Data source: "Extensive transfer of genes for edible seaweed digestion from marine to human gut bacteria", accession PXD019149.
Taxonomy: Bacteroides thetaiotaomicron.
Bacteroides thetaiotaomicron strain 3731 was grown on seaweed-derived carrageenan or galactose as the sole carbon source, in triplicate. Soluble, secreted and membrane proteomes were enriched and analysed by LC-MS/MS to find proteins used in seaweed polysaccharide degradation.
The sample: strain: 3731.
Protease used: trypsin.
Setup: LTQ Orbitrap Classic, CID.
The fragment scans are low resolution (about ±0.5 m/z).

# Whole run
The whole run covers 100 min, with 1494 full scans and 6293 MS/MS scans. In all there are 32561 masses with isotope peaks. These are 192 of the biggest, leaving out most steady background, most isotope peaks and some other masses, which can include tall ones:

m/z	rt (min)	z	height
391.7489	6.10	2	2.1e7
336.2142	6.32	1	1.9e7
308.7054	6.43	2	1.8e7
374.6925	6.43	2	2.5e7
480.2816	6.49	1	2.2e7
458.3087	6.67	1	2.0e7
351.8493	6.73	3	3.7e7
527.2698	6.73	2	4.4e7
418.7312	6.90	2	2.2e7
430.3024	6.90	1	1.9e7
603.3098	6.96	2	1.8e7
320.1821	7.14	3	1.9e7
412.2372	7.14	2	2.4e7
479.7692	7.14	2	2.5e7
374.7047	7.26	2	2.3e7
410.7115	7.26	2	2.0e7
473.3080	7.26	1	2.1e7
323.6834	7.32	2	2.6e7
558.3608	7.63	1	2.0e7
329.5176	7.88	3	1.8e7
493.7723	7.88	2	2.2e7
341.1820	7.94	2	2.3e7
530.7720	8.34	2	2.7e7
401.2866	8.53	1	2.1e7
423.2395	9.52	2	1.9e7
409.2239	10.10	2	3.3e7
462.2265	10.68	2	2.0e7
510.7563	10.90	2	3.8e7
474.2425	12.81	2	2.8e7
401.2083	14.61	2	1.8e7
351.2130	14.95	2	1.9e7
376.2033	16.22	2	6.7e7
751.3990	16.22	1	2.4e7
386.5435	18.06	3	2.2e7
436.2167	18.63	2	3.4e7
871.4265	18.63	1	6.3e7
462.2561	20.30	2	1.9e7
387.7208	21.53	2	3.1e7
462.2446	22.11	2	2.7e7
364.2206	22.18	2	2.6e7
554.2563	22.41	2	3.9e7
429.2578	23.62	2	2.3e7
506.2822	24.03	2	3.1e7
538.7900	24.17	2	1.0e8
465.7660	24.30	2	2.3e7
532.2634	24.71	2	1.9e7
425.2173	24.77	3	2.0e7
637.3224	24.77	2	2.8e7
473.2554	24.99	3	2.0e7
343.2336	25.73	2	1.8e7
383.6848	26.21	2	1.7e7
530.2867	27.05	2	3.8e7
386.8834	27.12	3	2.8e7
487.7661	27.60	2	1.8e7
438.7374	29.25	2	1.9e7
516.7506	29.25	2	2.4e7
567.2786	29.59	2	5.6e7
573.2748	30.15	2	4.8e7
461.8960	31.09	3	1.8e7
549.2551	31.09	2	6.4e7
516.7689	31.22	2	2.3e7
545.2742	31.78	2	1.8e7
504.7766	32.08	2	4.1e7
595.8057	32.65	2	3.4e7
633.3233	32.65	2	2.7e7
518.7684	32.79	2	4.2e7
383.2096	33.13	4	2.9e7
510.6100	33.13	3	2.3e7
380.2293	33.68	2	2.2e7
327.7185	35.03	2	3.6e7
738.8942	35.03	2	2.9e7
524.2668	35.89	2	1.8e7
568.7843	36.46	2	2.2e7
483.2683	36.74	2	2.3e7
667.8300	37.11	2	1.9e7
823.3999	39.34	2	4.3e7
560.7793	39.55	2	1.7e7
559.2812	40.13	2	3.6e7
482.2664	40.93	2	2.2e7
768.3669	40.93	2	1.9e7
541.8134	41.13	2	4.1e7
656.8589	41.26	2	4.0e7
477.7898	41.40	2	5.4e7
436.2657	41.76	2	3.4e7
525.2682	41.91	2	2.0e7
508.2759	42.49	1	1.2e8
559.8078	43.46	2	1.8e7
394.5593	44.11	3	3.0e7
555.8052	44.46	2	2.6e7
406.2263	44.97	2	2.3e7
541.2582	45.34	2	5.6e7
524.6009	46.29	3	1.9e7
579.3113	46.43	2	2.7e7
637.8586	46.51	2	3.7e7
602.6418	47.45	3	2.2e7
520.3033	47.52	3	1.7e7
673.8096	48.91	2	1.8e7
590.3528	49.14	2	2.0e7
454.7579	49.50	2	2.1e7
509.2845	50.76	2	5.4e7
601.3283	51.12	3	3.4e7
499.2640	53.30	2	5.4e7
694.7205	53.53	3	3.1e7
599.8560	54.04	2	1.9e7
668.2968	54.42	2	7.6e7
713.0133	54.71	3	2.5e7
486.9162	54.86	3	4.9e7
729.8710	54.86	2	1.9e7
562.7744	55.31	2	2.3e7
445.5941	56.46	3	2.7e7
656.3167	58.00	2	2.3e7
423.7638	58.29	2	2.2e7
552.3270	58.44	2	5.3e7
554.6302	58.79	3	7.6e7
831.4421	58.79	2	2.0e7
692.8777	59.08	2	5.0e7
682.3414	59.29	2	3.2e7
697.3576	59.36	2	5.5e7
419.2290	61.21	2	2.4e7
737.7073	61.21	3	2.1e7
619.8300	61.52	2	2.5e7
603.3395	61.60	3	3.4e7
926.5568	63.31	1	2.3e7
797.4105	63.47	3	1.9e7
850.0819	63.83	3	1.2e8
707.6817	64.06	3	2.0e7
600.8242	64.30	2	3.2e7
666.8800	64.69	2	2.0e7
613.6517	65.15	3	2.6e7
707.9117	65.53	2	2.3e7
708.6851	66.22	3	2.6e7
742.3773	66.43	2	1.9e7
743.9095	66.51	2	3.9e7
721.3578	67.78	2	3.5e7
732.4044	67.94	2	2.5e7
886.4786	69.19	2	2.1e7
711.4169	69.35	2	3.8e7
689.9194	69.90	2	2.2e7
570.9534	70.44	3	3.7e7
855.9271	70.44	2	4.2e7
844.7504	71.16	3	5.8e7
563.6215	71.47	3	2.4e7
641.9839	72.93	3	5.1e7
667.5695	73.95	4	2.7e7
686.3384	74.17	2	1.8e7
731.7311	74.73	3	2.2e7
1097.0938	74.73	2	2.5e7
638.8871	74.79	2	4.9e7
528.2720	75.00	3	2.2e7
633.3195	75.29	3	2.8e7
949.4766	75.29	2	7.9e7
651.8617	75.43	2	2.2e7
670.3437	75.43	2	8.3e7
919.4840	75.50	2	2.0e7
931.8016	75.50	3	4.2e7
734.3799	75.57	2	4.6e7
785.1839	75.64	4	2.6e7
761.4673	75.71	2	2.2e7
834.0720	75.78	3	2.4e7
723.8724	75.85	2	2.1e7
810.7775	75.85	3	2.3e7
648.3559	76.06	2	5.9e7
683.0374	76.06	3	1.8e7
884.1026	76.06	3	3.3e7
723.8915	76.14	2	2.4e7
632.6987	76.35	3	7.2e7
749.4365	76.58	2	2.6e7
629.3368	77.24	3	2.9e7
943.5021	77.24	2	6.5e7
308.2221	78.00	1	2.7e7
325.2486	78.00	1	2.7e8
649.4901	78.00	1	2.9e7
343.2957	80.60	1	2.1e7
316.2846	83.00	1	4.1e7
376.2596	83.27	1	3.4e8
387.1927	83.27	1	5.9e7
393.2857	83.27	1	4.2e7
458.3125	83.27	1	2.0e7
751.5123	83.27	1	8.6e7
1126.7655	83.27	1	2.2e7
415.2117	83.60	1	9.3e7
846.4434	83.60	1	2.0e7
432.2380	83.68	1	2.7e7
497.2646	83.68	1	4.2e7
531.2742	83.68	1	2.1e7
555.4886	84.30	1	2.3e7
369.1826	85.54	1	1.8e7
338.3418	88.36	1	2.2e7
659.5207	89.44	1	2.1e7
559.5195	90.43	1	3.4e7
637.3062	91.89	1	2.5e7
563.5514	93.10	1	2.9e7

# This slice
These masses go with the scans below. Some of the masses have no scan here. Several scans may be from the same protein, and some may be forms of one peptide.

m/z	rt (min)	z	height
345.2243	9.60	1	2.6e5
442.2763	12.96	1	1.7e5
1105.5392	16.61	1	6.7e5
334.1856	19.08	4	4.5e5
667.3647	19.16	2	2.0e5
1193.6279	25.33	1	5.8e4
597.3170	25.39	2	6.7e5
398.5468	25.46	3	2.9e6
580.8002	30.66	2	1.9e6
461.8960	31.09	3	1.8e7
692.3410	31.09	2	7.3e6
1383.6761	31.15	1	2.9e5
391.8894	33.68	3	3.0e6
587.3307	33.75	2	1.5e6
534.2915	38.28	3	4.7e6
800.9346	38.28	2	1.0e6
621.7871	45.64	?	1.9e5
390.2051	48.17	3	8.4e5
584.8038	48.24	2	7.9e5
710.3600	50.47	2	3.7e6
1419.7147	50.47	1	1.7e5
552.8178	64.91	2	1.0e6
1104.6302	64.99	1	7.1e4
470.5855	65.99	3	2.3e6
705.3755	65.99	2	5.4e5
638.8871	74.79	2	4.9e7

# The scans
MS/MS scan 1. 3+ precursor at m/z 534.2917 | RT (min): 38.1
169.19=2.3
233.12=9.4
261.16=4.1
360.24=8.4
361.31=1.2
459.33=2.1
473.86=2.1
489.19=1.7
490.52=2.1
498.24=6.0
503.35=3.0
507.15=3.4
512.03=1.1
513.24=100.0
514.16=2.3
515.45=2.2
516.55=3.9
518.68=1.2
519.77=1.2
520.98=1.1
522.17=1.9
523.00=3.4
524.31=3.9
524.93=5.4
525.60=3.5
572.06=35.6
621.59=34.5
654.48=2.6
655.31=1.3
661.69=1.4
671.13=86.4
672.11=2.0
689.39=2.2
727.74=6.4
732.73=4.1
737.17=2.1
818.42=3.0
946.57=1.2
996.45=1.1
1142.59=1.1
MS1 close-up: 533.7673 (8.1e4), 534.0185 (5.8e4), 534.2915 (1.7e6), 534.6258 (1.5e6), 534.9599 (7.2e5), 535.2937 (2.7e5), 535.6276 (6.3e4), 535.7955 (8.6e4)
Rank 1: M(+15.99)IVVPVKEGENIEK
Assignment confidence: 99%
Close rivals: nothing close
Assigned peaks: 671.13 (y12^2+), 572.06 (y10^2+), 621.59 (y11^2+), 233.12 (a2), 360.24 (b3), 261.16 (b2), 503.35 (y4), 818.42 (y7), 654.48 (b12-18^2+), 689.39 (y6), 473.86 (y8^2+), 459.33 (b4), 361.31 (b3 iso1), 946.57 (y8), 1142.59 (y10)

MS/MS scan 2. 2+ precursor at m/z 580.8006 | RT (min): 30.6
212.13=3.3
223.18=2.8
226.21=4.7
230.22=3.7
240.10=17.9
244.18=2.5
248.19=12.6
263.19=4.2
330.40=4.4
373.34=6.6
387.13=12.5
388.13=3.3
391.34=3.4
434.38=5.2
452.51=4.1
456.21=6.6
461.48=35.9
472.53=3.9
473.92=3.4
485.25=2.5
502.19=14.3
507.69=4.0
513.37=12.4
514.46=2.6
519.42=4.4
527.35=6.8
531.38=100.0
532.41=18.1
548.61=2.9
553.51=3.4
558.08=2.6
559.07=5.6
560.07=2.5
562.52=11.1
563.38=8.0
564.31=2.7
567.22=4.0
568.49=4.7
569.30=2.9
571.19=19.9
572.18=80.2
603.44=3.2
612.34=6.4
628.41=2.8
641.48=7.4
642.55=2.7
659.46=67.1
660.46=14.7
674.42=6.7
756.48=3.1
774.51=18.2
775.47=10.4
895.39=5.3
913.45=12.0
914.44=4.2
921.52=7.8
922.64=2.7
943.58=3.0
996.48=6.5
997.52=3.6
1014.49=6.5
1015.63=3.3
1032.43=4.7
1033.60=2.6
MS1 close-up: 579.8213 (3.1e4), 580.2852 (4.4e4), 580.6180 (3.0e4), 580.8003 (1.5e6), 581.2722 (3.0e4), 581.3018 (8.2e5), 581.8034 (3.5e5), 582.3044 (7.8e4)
Rank 1: (-17.03)-QQFDKPSVTK
Assignment confidence: 99%
Close rivals: nothing close
Assigned peaks: 531.38 (y5), 572.18 (p-18^2+), 659.46 (y6), 461.48 (y8^2+), 774.51 (y7), 532.41 (y5 iso1), 240.10 (b2), 660.46 (y6 iso1), 502.19 (b4), 248.19 (y2), 387.13 (b3), 513.37 (y5-18), 913.45 (b8), 775.47 (y7 iso1), 921.52 (y8), 641.48 (y6-18), 1014.49 (b9), 996.48 (b9-18), 612.34 (b5-18), 895.39 (b8-18), 434.38 (y4), 914.44 (b8 iso1), 230.22 (y2-18), 1015.63 (b9 iso1), 212.13 (a2), 388.13 (b3 iso1), 756.48 (y7-18), 223.18 (b2-17), 642.55 (y6-18 iso1), 922.64 (y8 iso1), 514.46 (y5-18 iso1), 485.25 (b4-17)

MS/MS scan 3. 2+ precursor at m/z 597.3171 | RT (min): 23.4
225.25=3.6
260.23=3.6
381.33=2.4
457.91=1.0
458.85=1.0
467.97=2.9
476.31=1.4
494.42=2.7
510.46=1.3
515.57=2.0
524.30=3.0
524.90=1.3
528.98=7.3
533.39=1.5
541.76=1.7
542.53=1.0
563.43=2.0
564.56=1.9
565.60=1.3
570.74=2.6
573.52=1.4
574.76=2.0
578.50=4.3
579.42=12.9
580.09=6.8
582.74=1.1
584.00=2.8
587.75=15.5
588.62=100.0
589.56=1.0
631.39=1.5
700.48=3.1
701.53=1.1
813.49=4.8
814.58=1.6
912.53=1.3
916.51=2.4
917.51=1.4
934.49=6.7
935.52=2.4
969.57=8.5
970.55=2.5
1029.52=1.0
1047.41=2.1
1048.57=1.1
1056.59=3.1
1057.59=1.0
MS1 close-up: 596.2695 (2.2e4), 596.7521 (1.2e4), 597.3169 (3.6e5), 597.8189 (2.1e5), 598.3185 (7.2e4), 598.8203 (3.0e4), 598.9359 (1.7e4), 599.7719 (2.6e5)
Rank 1: HSGVIHSSELK
Assignment confidence: 99%
Close rivals: nothing close
Assigned peaks: 588.62 (p-18^2+), 969.57 (y9), 528.98 (y10^2+), 934.49 (b9), 813.49 (y7), 260.23 (y2), 225.25 (b2), 1056.59 (y10), 494.42 (b5), 970.55 (y9 iso1), 381.33 (b4), 916.51 (b9-18), 935.52 (b9 iso1), 1047.41 (b10), 563.43 (y5), 814.58 (y7 iso1), 917.51 (b9-18 iso1), 1048.57 (b10 iso1), 1057.59 (y10 iso1)

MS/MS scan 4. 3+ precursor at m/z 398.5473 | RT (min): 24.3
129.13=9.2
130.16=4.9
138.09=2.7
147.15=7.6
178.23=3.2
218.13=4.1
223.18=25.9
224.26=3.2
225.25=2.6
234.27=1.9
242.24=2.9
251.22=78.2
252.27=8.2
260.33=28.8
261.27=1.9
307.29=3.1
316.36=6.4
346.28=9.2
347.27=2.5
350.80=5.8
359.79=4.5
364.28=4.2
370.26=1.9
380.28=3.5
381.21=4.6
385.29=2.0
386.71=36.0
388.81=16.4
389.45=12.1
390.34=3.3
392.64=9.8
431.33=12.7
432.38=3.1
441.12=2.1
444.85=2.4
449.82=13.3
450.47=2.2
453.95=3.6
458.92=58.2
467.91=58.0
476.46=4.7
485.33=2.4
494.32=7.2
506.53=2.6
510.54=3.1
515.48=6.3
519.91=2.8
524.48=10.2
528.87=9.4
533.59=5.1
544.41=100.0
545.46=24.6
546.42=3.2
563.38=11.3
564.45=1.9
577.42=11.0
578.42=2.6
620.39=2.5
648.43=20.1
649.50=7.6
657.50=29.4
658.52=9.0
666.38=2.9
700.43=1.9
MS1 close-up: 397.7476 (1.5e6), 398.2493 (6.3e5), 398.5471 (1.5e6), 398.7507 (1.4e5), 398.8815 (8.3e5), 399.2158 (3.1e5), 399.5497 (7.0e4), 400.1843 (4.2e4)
Same neutral mass as scan 3, in a different charge state. Shared peaks include scan 3's b4, b5, y2, y5 and y10^2+.
Rank 1: HSGVIHSSELK
Assignment confidence: 99%
Close rivals: nothing close
Assigned peaks: 458.92 (b9-18^2+), 467.91 (b9^2+), 260.33 (y2), 389.45 (y3), 563.38 (y5), 524.48 (b10^2+), 392.64 (p-18^3+), 528.87 (y10^2+), 129.13 (y1-18), 147.15 (y1), 494.32 (b5), 316.36 (b6^2+), 381.21 (b4), 359.79 (b7^2+), 390.34 (y3 iso1), 485.33 (y9^2+), 564.45 (y5 iso1)

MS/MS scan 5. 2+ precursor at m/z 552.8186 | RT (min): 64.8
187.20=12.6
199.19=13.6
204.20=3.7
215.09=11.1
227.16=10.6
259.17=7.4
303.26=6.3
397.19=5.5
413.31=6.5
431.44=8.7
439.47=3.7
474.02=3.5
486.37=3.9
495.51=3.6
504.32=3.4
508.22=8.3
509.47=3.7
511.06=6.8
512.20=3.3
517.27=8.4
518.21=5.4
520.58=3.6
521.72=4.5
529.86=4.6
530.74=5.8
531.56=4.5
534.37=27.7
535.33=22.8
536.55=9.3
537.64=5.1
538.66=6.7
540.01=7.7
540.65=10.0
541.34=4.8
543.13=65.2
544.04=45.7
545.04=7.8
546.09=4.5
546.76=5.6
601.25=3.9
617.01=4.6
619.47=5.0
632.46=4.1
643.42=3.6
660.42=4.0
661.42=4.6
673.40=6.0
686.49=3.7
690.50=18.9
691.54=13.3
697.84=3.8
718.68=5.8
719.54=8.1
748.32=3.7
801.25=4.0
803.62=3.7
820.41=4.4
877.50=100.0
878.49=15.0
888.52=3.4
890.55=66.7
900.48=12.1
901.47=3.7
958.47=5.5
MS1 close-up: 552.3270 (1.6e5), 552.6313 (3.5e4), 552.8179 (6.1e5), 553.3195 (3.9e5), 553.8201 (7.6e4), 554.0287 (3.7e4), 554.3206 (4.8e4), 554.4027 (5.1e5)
Rank 1: TISIADFPIK
Assignment confidence: 99%
Close rivals: nothing close
Assigned peaks: 890.55 (y8), 690.50 (y6), 187.20 (a2), 215.09 (b2), 673.40 (y6-17), 958.47 (b9), 397.19 (b4-18), 619.47 (y5), 748.32 (b7), 803.62 (y7), 504.32 (y4)

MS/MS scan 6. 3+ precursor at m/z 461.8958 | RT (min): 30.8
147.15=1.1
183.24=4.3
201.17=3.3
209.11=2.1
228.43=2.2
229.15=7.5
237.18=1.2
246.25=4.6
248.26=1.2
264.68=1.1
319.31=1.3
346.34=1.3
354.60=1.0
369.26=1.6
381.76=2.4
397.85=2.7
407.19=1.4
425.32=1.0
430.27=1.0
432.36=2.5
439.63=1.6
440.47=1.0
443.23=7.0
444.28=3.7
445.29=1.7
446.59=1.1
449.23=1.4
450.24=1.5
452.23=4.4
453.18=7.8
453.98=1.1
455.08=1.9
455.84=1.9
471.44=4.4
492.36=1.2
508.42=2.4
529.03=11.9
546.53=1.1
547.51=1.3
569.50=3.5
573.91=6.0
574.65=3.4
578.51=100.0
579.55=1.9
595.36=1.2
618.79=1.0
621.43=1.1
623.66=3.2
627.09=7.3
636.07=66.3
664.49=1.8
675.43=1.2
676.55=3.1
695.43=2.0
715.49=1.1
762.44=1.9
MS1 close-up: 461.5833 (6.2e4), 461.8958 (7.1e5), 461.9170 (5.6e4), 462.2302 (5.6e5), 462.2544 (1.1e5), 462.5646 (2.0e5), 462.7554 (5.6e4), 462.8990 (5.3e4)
Rank 1: IDVDQHEDLATK
Assignment confidence: 99%
Close rivals: nothing close
Assigned peaks: 578.51 (y10^2+), 636.07 (y11^2+), 529.03 (y9^2+), 229.15 (b2), 443.23 (b4), 471.44 (y8^2+), 201.17 (a2), 676.55 (y6), 432.36 (y4)

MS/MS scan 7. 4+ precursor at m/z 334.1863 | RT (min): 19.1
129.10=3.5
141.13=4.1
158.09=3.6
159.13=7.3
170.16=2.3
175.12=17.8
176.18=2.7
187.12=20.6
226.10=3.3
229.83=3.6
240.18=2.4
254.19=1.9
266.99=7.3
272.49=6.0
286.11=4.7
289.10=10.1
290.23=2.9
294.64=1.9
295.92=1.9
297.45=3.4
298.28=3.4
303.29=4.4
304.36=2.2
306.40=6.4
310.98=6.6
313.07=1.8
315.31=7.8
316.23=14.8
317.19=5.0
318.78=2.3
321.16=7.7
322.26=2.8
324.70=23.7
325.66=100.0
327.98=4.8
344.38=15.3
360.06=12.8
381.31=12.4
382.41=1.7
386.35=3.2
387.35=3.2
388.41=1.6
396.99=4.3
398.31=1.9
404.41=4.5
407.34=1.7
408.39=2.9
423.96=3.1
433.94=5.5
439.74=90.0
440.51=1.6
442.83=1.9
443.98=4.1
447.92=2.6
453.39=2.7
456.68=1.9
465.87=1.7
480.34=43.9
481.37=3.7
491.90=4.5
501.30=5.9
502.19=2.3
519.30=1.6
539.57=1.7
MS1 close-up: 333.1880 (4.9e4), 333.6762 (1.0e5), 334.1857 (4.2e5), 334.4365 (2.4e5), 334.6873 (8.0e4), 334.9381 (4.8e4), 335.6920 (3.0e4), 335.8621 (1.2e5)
Rank 1: QQFDKPSVTKR
Assignment confidence: 95%
Close rivals: nothing close
Assigned peaks: 175.12 (y1), 344.38 (y6^2+), 360.06 (y9^3+), 303.29 (y2)

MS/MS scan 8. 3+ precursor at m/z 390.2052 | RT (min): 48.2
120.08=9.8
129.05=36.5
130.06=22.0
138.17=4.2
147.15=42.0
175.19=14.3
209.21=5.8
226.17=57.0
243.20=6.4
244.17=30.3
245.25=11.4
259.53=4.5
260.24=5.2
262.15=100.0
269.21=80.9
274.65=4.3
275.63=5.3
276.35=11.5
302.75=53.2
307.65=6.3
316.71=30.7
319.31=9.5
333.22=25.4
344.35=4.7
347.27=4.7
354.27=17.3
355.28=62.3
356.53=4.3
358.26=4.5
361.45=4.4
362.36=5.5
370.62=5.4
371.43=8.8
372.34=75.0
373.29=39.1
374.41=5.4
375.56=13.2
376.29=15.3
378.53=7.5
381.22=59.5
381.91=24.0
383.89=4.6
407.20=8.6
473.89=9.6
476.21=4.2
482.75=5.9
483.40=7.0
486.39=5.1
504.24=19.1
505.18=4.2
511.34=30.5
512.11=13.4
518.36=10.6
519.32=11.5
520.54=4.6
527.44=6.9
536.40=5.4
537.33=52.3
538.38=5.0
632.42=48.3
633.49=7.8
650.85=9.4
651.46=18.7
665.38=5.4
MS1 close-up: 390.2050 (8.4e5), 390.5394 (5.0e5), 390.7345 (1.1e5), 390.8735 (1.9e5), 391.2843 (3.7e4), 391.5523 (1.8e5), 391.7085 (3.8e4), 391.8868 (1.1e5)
Rank 1: KFGEGIFGADK
Assignment confidence: 99%
Close rivals: nothing close
Assigned peaks: 262.15 (y2), 269.21 (y5^2+), 537.33 (y5), 632.42 (b6), 147.15 (y1), 129.05 (y1-18), 316.71 (b6^2+), 333.22 (y3 or b3), 354.27 (y7^2+), 276.35 (b2), 519.32 (b5), 120.08 (imm. F), 633.49 (b6 iso1), 538.38 (y5 iso1)

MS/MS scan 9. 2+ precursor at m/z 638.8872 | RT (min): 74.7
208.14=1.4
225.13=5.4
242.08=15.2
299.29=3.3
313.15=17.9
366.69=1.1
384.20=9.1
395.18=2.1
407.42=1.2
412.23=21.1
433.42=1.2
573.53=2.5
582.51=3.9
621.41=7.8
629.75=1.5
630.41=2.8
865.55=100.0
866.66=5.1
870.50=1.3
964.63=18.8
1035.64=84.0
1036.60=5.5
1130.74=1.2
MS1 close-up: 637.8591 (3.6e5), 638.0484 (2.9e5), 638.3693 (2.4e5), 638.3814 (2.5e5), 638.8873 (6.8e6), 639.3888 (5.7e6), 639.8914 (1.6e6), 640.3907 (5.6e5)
Rank 1: IQAVPTFILFK
Assignment confidence: 99%
Close rivals: nothing close
Assigned peaks: 865.55 (y7), 1035.64 (y9), 412.23 (b4), 964.63 (y8), 313.15 (b3), 242.08 (b2), 384.20 (a4), 1036.60 (y9 iso1), 225.13 (b2-17), 866.66 (y7 iso1), 573.53 (y10-18^2+), 395.18 (b4-17), 870.50 (b8), 1130.74 (b10)

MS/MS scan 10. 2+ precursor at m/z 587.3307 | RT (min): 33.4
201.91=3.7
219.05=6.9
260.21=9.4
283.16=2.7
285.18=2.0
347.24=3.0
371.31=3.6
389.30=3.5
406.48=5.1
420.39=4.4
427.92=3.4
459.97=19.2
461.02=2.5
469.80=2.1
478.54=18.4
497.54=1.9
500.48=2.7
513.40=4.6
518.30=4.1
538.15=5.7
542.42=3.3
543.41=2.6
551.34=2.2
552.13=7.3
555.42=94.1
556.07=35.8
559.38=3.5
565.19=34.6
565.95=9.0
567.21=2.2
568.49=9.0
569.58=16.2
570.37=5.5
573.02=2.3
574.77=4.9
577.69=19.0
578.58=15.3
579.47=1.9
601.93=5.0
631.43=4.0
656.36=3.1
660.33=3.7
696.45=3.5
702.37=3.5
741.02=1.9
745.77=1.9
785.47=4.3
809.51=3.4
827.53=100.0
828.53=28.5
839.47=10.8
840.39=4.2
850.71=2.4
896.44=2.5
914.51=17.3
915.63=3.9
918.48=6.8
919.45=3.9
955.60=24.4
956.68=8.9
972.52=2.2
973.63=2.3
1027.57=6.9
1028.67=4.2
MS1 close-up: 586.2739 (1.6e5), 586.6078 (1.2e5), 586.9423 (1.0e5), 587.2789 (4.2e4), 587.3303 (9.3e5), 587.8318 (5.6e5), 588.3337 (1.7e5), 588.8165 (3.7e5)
Rank 1: AM(+15.99)KPVLEELK
Assignment confidence: 99%
Close rivals: nothing close
Assigned peaks: 827.53 (y7), 828.53 (y7 iso1), 955.60 (y8), 478.54 (y8^2+), 914.51 (b8), 260.21 (y2), 956.68 (y8 iso1), 219.05 (b2), 1027.57 (b9), 785.47 (b7), 1028.67 (b9 iso1), 518.30 (y4), 631.43 (y5), 915.63 (b8 iso1), 371.31 (y3-18), 389.30 (y3), 809.51 (y7-18), 656.36 (b6), 347.24 (b3), 896.44 (b8-18)

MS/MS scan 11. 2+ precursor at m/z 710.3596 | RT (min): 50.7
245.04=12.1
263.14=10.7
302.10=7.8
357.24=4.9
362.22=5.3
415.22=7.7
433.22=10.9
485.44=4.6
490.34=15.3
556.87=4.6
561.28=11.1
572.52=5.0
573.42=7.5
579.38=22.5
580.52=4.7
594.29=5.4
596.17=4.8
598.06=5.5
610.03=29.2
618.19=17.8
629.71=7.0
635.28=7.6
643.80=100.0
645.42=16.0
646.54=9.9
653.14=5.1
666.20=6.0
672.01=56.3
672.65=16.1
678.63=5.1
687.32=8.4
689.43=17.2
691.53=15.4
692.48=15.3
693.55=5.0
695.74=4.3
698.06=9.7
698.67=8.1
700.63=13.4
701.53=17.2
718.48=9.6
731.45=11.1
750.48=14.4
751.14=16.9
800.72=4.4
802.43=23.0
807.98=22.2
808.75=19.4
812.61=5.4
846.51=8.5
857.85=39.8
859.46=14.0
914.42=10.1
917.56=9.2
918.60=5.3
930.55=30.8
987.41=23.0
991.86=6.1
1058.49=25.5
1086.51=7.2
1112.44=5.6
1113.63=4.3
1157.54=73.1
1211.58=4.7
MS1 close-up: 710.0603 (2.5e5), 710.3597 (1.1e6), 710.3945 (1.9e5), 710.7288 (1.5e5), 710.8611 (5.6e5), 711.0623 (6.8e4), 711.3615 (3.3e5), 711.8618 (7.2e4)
Rank 1: AVYVQQLQQVED
Assignment confidence: 99%
Close rivals: nothing close
Assigned peaks: 1157.54 (b10), 930.55 (b8), 1058.49 (b9), 987.41 (y8), 802.43 (b7), 618.19 (y5), 689.43 (b6), 701.53 (p-18^2+), 490.34 (y4), 859.46 (y7), 245.04 (y2-18), 561.28 (b5), 731.45 (y6), 433.22 (b4), 263.14 (y2), 415.22 (b4-18), 1086.51 (y9), 362.22 (y3)

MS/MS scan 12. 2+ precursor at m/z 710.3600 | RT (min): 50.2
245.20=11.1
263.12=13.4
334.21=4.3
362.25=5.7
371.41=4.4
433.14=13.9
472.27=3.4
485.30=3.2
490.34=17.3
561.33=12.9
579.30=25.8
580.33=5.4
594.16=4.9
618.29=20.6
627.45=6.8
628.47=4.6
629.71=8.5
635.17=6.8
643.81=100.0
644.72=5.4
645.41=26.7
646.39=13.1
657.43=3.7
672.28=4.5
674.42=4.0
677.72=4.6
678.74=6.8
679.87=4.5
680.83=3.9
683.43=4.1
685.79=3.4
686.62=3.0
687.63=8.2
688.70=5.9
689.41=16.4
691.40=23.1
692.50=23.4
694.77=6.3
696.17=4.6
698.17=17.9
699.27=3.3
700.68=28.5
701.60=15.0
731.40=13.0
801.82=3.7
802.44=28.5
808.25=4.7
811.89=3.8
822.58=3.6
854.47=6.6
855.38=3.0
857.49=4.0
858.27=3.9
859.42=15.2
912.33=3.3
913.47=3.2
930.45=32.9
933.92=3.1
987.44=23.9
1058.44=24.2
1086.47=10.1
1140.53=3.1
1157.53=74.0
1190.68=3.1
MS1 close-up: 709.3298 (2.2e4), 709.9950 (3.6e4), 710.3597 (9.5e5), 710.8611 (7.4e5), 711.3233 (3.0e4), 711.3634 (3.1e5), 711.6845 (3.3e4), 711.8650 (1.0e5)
The same precursor as scan 11. Shared peaks include scan 11's y2, y3, y4, y5, y6, y7, y8 and y9.
Rank 1: AVYVQQLQQVED
Assignment confidence: 99%
Close rivals: nothing close
Assigned peaks: 1157.53 (b10), 930.45 (b8), 802.44 (b7), 1058.44 (b9), 987.44 (y8), 618.29 (y5), 490.34 (y4), 689.41 (b6), 859.42 (y7), 433.14 (b4), 263.12 (y2), 731.40 (y6), 561.33 (b5), 245.20 (y2-18), 1086.47 (y9), 362.25 (y3), 672.28 (b6-17), 334.21 (b3), 472.27 (y4-18), 1140.53 (b10-17)

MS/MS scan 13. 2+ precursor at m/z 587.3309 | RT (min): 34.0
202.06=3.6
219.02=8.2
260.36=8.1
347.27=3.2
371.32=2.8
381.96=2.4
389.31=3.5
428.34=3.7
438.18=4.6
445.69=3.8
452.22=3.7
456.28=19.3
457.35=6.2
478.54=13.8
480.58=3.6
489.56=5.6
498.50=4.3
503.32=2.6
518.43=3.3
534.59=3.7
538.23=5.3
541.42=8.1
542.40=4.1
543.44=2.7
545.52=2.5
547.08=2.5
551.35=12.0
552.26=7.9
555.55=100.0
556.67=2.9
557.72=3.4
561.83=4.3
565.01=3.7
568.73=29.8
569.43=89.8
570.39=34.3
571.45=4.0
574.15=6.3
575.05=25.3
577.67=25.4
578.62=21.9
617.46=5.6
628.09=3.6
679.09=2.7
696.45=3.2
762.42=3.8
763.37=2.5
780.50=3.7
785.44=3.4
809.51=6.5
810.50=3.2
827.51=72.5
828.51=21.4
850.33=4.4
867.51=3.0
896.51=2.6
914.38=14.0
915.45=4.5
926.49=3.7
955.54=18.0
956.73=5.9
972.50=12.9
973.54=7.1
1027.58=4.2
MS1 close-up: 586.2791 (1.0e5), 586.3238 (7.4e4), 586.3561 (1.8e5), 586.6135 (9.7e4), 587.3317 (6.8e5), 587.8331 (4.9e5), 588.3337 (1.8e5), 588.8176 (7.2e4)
Same precursor as scan 10. Shared peaks include scan 10's b8, b9, y2, y3, y4, y7, y8 and y8^2+.
Rank 1: AM(+15.99)KPVLEELK
Assignment confidence: 99%
Close rivals: nothing close
Assigned peaks: 827.51 (y7), 828.51 (y7 iso1), 955.54 (y8), 914.38 (b8), 478.54 (y8^2+), 219.02 (b2), 260.36 (y2), 809.51 (y7-18), 956.73 (y8 iso1), 915.45 (b8 iso1), 1027.58 (b9), 389.31 (y3), 785.44 (b7), 518.43 (y4), 347.27 (b3), 896.51 (b8-18)

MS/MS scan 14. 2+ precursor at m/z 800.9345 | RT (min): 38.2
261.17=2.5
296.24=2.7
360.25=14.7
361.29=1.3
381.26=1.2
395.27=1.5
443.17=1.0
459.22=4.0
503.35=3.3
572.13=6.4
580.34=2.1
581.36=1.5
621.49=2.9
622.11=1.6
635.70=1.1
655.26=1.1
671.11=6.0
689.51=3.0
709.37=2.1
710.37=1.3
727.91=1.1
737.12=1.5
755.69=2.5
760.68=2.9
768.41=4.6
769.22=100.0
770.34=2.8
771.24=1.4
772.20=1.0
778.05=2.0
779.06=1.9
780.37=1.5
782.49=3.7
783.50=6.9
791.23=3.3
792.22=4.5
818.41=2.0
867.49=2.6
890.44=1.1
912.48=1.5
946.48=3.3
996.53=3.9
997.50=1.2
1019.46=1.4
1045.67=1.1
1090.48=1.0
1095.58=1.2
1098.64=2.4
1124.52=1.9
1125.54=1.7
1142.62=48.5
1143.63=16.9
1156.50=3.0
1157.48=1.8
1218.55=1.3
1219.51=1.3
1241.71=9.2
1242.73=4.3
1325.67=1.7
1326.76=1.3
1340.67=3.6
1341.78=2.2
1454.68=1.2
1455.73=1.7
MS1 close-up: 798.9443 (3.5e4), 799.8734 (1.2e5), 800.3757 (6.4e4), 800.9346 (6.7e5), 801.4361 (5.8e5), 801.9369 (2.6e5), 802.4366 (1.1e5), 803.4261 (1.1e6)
The same neutral mass as scan 1, in a different charge state and at about the same time. The peaks in common include scan 1's b3, b4, y4, y6, y8, y10, y11^2+ and y12^2+.
Rank 1: M(+15.99)IVVPVKEGENIEK
Assignment confidence: 99%
Close rivals: nothing close
Assigned peaks: 1142.62 (y10), 1143.63 (y10 iso1), 360.25 (b3), 1241.71 (y11), 783.50 (b7), 671.11 (y12^2+), 1242.73 (y11 iso1), 459.22 (b4), 1340.67 (y12), 946.48 (y8), 503.35 (y4), 689.51 (y6), 621.49 (y11^2+), 261.17 (b2), 1098.64 (b10), 1341.78 (y12 iso1), 361.29 (b3 iso1)

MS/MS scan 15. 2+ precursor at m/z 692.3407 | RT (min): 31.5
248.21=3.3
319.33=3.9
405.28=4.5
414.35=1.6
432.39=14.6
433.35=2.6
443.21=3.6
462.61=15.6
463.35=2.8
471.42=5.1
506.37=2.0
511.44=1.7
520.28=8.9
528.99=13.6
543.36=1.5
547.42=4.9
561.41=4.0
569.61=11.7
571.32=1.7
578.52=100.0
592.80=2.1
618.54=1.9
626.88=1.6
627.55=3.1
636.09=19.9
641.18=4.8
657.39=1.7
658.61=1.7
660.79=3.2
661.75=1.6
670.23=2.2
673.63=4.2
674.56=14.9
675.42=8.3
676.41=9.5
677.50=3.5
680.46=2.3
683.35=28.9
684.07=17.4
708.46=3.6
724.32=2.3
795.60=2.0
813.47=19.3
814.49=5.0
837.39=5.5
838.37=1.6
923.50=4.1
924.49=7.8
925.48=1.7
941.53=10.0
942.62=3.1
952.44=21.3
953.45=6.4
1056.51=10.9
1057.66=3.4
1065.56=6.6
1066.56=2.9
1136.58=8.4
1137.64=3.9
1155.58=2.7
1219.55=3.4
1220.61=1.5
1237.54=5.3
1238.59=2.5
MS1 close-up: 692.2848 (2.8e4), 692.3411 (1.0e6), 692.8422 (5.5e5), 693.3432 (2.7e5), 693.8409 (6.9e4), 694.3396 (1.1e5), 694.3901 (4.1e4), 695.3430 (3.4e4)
Same neutral mass as scan 6, in a different charge state. Recurring here: scan 6's b4, y4, y6, y8^2+, y9^2+, y10^2+ and y11^2+.
Rank 1: IDVDQHEDLATK
Assignment confidence: 99%
Close rivals: nothing close
Assigned peaks: 578.52 (y10^2+), 683.35 (p-18^2+), 952.44 (b8), 636.09 (y11^2+), 813.47 (y7), 432.39 (y4), 528.99 (y9^2+), 1056.51 (y9), 941.53 (y8), 676.41 (y6), 1136.58 (b10), 1065.56 (b9), 953.45 (b8 iso1), 837.39 (b7), 1237.54 (b11), 471.42 (y8^2+), 814.49 (y7 iso1), 547.42 (y5), 923.50 (y8-18), 319.33 (y3), 443.21 (b4), 708.46 (b6), 677.50 (y6 iso1), 1057.66 (y9 iso1), 1219.55 (b11-18), 248.21 (y2), 942.62 (y8 iso1), 1066.56 (b9 iso1), 1155.58 (y10), 433.35 (y4 iso1), 1238.59 (b11 iso1), 680.46 (a6), 795.60 (y7-18), 571.32 (b5), 838.37 (b7 iso1), 414.35 (y4-18)

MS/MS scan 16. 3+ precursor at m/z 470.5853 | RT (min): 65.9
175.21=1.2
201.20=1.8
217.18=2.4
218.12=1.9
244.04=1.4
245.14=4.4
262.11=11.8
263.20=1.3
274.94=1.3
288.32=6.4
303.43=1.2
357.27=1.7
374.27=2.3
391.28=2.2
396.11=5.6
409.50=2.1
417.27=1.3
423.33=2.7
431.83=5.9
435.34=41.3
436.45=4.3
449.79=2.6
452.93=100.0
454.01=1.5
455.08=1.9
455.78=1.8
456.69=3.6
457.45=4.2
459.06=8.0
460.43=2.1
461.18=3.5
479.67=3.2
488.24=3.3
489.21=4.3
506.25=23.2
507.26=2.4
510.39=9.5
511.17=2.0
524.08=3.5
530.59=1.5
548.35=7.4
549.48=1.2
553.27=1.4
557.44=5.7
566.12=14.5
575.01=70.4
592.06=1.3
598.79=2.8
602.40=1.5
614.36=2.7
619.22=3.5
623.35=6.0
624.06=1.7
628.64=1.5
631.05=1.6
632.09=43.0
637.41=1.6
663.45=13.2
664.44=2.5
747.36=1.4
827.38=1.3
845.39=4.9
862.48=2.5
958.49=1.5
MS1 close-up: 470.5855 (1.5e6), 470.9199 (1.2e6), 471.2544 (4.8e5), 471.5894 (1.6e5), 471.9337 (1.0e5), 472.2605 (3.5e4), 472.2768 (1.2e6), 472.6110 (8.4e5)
Rank 1: FNEDLKDIFIR
Assignment confidence: 99%
Close rivals: nothing close
Assigned peaks: 452.93 (y7^2+), 575.01 (y9^2+), 632.09 (y10^2+), 435.34 (y3), 506.25 (b4), 566.12 (y9-18^2+), 663.45 (y5), 262.11 (b2), 510.39 (y8^2+), 548.35 (y4), 288.32 (y2), 431.83 (b7^2+), 245.14 (b2-17), 489.21 (b4-17), 436.45 (y3 iso1), 619.22 (b5), 664.44 (y5 iso1), 862.48 (b7), 507.26 (b4 iso1), 391.28 (b3), 549.48 (y4 iso1)

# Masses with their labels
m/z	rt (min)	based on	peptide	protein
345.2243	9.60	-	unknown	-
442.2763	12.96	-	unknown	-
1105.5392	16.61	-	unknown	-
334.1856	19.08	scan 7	QQFDKPSVTKR	rpsU
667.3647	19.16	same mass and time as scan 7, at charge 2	QQFDKPSVTKR	rpsU
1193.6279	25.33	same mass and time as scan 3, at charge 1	HSGVIHSSELK	Thioredoxin (A0A174P8T7)
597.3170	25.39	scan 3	HSGVIHSSELK	Thioredoxin (A0A174P8T7)
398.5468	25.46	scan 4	HSGVIHSSELK	Thioredoxin (A0A174P8T7)
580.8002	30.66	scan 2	(-17.03)-QQFDKPSVTK	rpsU
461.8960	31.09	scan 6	IDVDQHEDLATK	Thioredoxin (A0A174P8T7)
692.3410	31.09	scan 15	IDVDQHEDLATK	Thioredoxin (A0A174P8T7)
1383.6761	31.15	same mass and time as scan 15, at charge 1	IDVDQHEDLATK	Thioredoxin (A0A174P8T7)
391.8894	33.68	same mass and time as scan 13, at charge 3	AM(+15.99)KPVLEELK	Thioredoxin (A0A174P8T7)
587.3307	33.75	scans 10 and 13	AM(+15.99)KPVLEELK	Thioredoxin (A0A174P8T7)
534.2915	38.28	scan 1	M(+15.99)IVVPVKEGENIEK	rpsU
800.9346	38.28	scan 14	M(+15.99)IVVPVKEGENIEK	rpsU
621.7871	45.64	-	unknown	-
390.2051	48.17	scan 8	KFGEGIFGADK	rpsD
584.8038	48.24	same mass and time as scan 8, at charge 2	KFGEGIFGADK	rpsD
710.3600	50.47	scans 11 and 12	AVYVQQLQQVED	rpsU
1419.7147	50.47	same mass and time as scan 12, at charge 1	AVYVQQLQQVED	rpsU
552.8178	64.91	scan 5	TISIADFPIK	LptE family protein (A0A139JRW4)
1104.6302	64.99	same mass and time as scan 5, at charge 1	TISIADFPIK	LptE family protein (A0A139JRW4)
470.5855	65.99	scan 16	FNEDLKDIFIR	LptE family protein (A0A139JRW4)
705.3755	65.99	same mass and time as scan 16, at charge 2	FNEDLKDIFIR	LptE family protein (A0A139JRW4)
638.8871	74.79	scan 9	IQAVPTFILFK	Thioredoxin (A0A174P8T7)

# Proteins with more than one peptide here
- Scans 1, 2, 7, 11, 12 and 14: 4 peptides of Small ribosomal subunit protein bS21 (rpsU, A0A0P0FA97). These scans cover residues 1-14, 36-46 and 52-63 of its 63 residues.
- Scans 3, 4, 6, 9, 10, 13 and 15: 4 peptides of Thioredoxin (ERS852557_01063, A0A174P8T7). These scans cover residues 28-37, 49-60, 63-73 and 81-91 of its 99 residues.
- Scans 5 and 16: 2 peptides of LptE family protein (BatF92_08590, A0A139JRW4). These scans cover residues 41-50 and 62-72 of its 175 residues.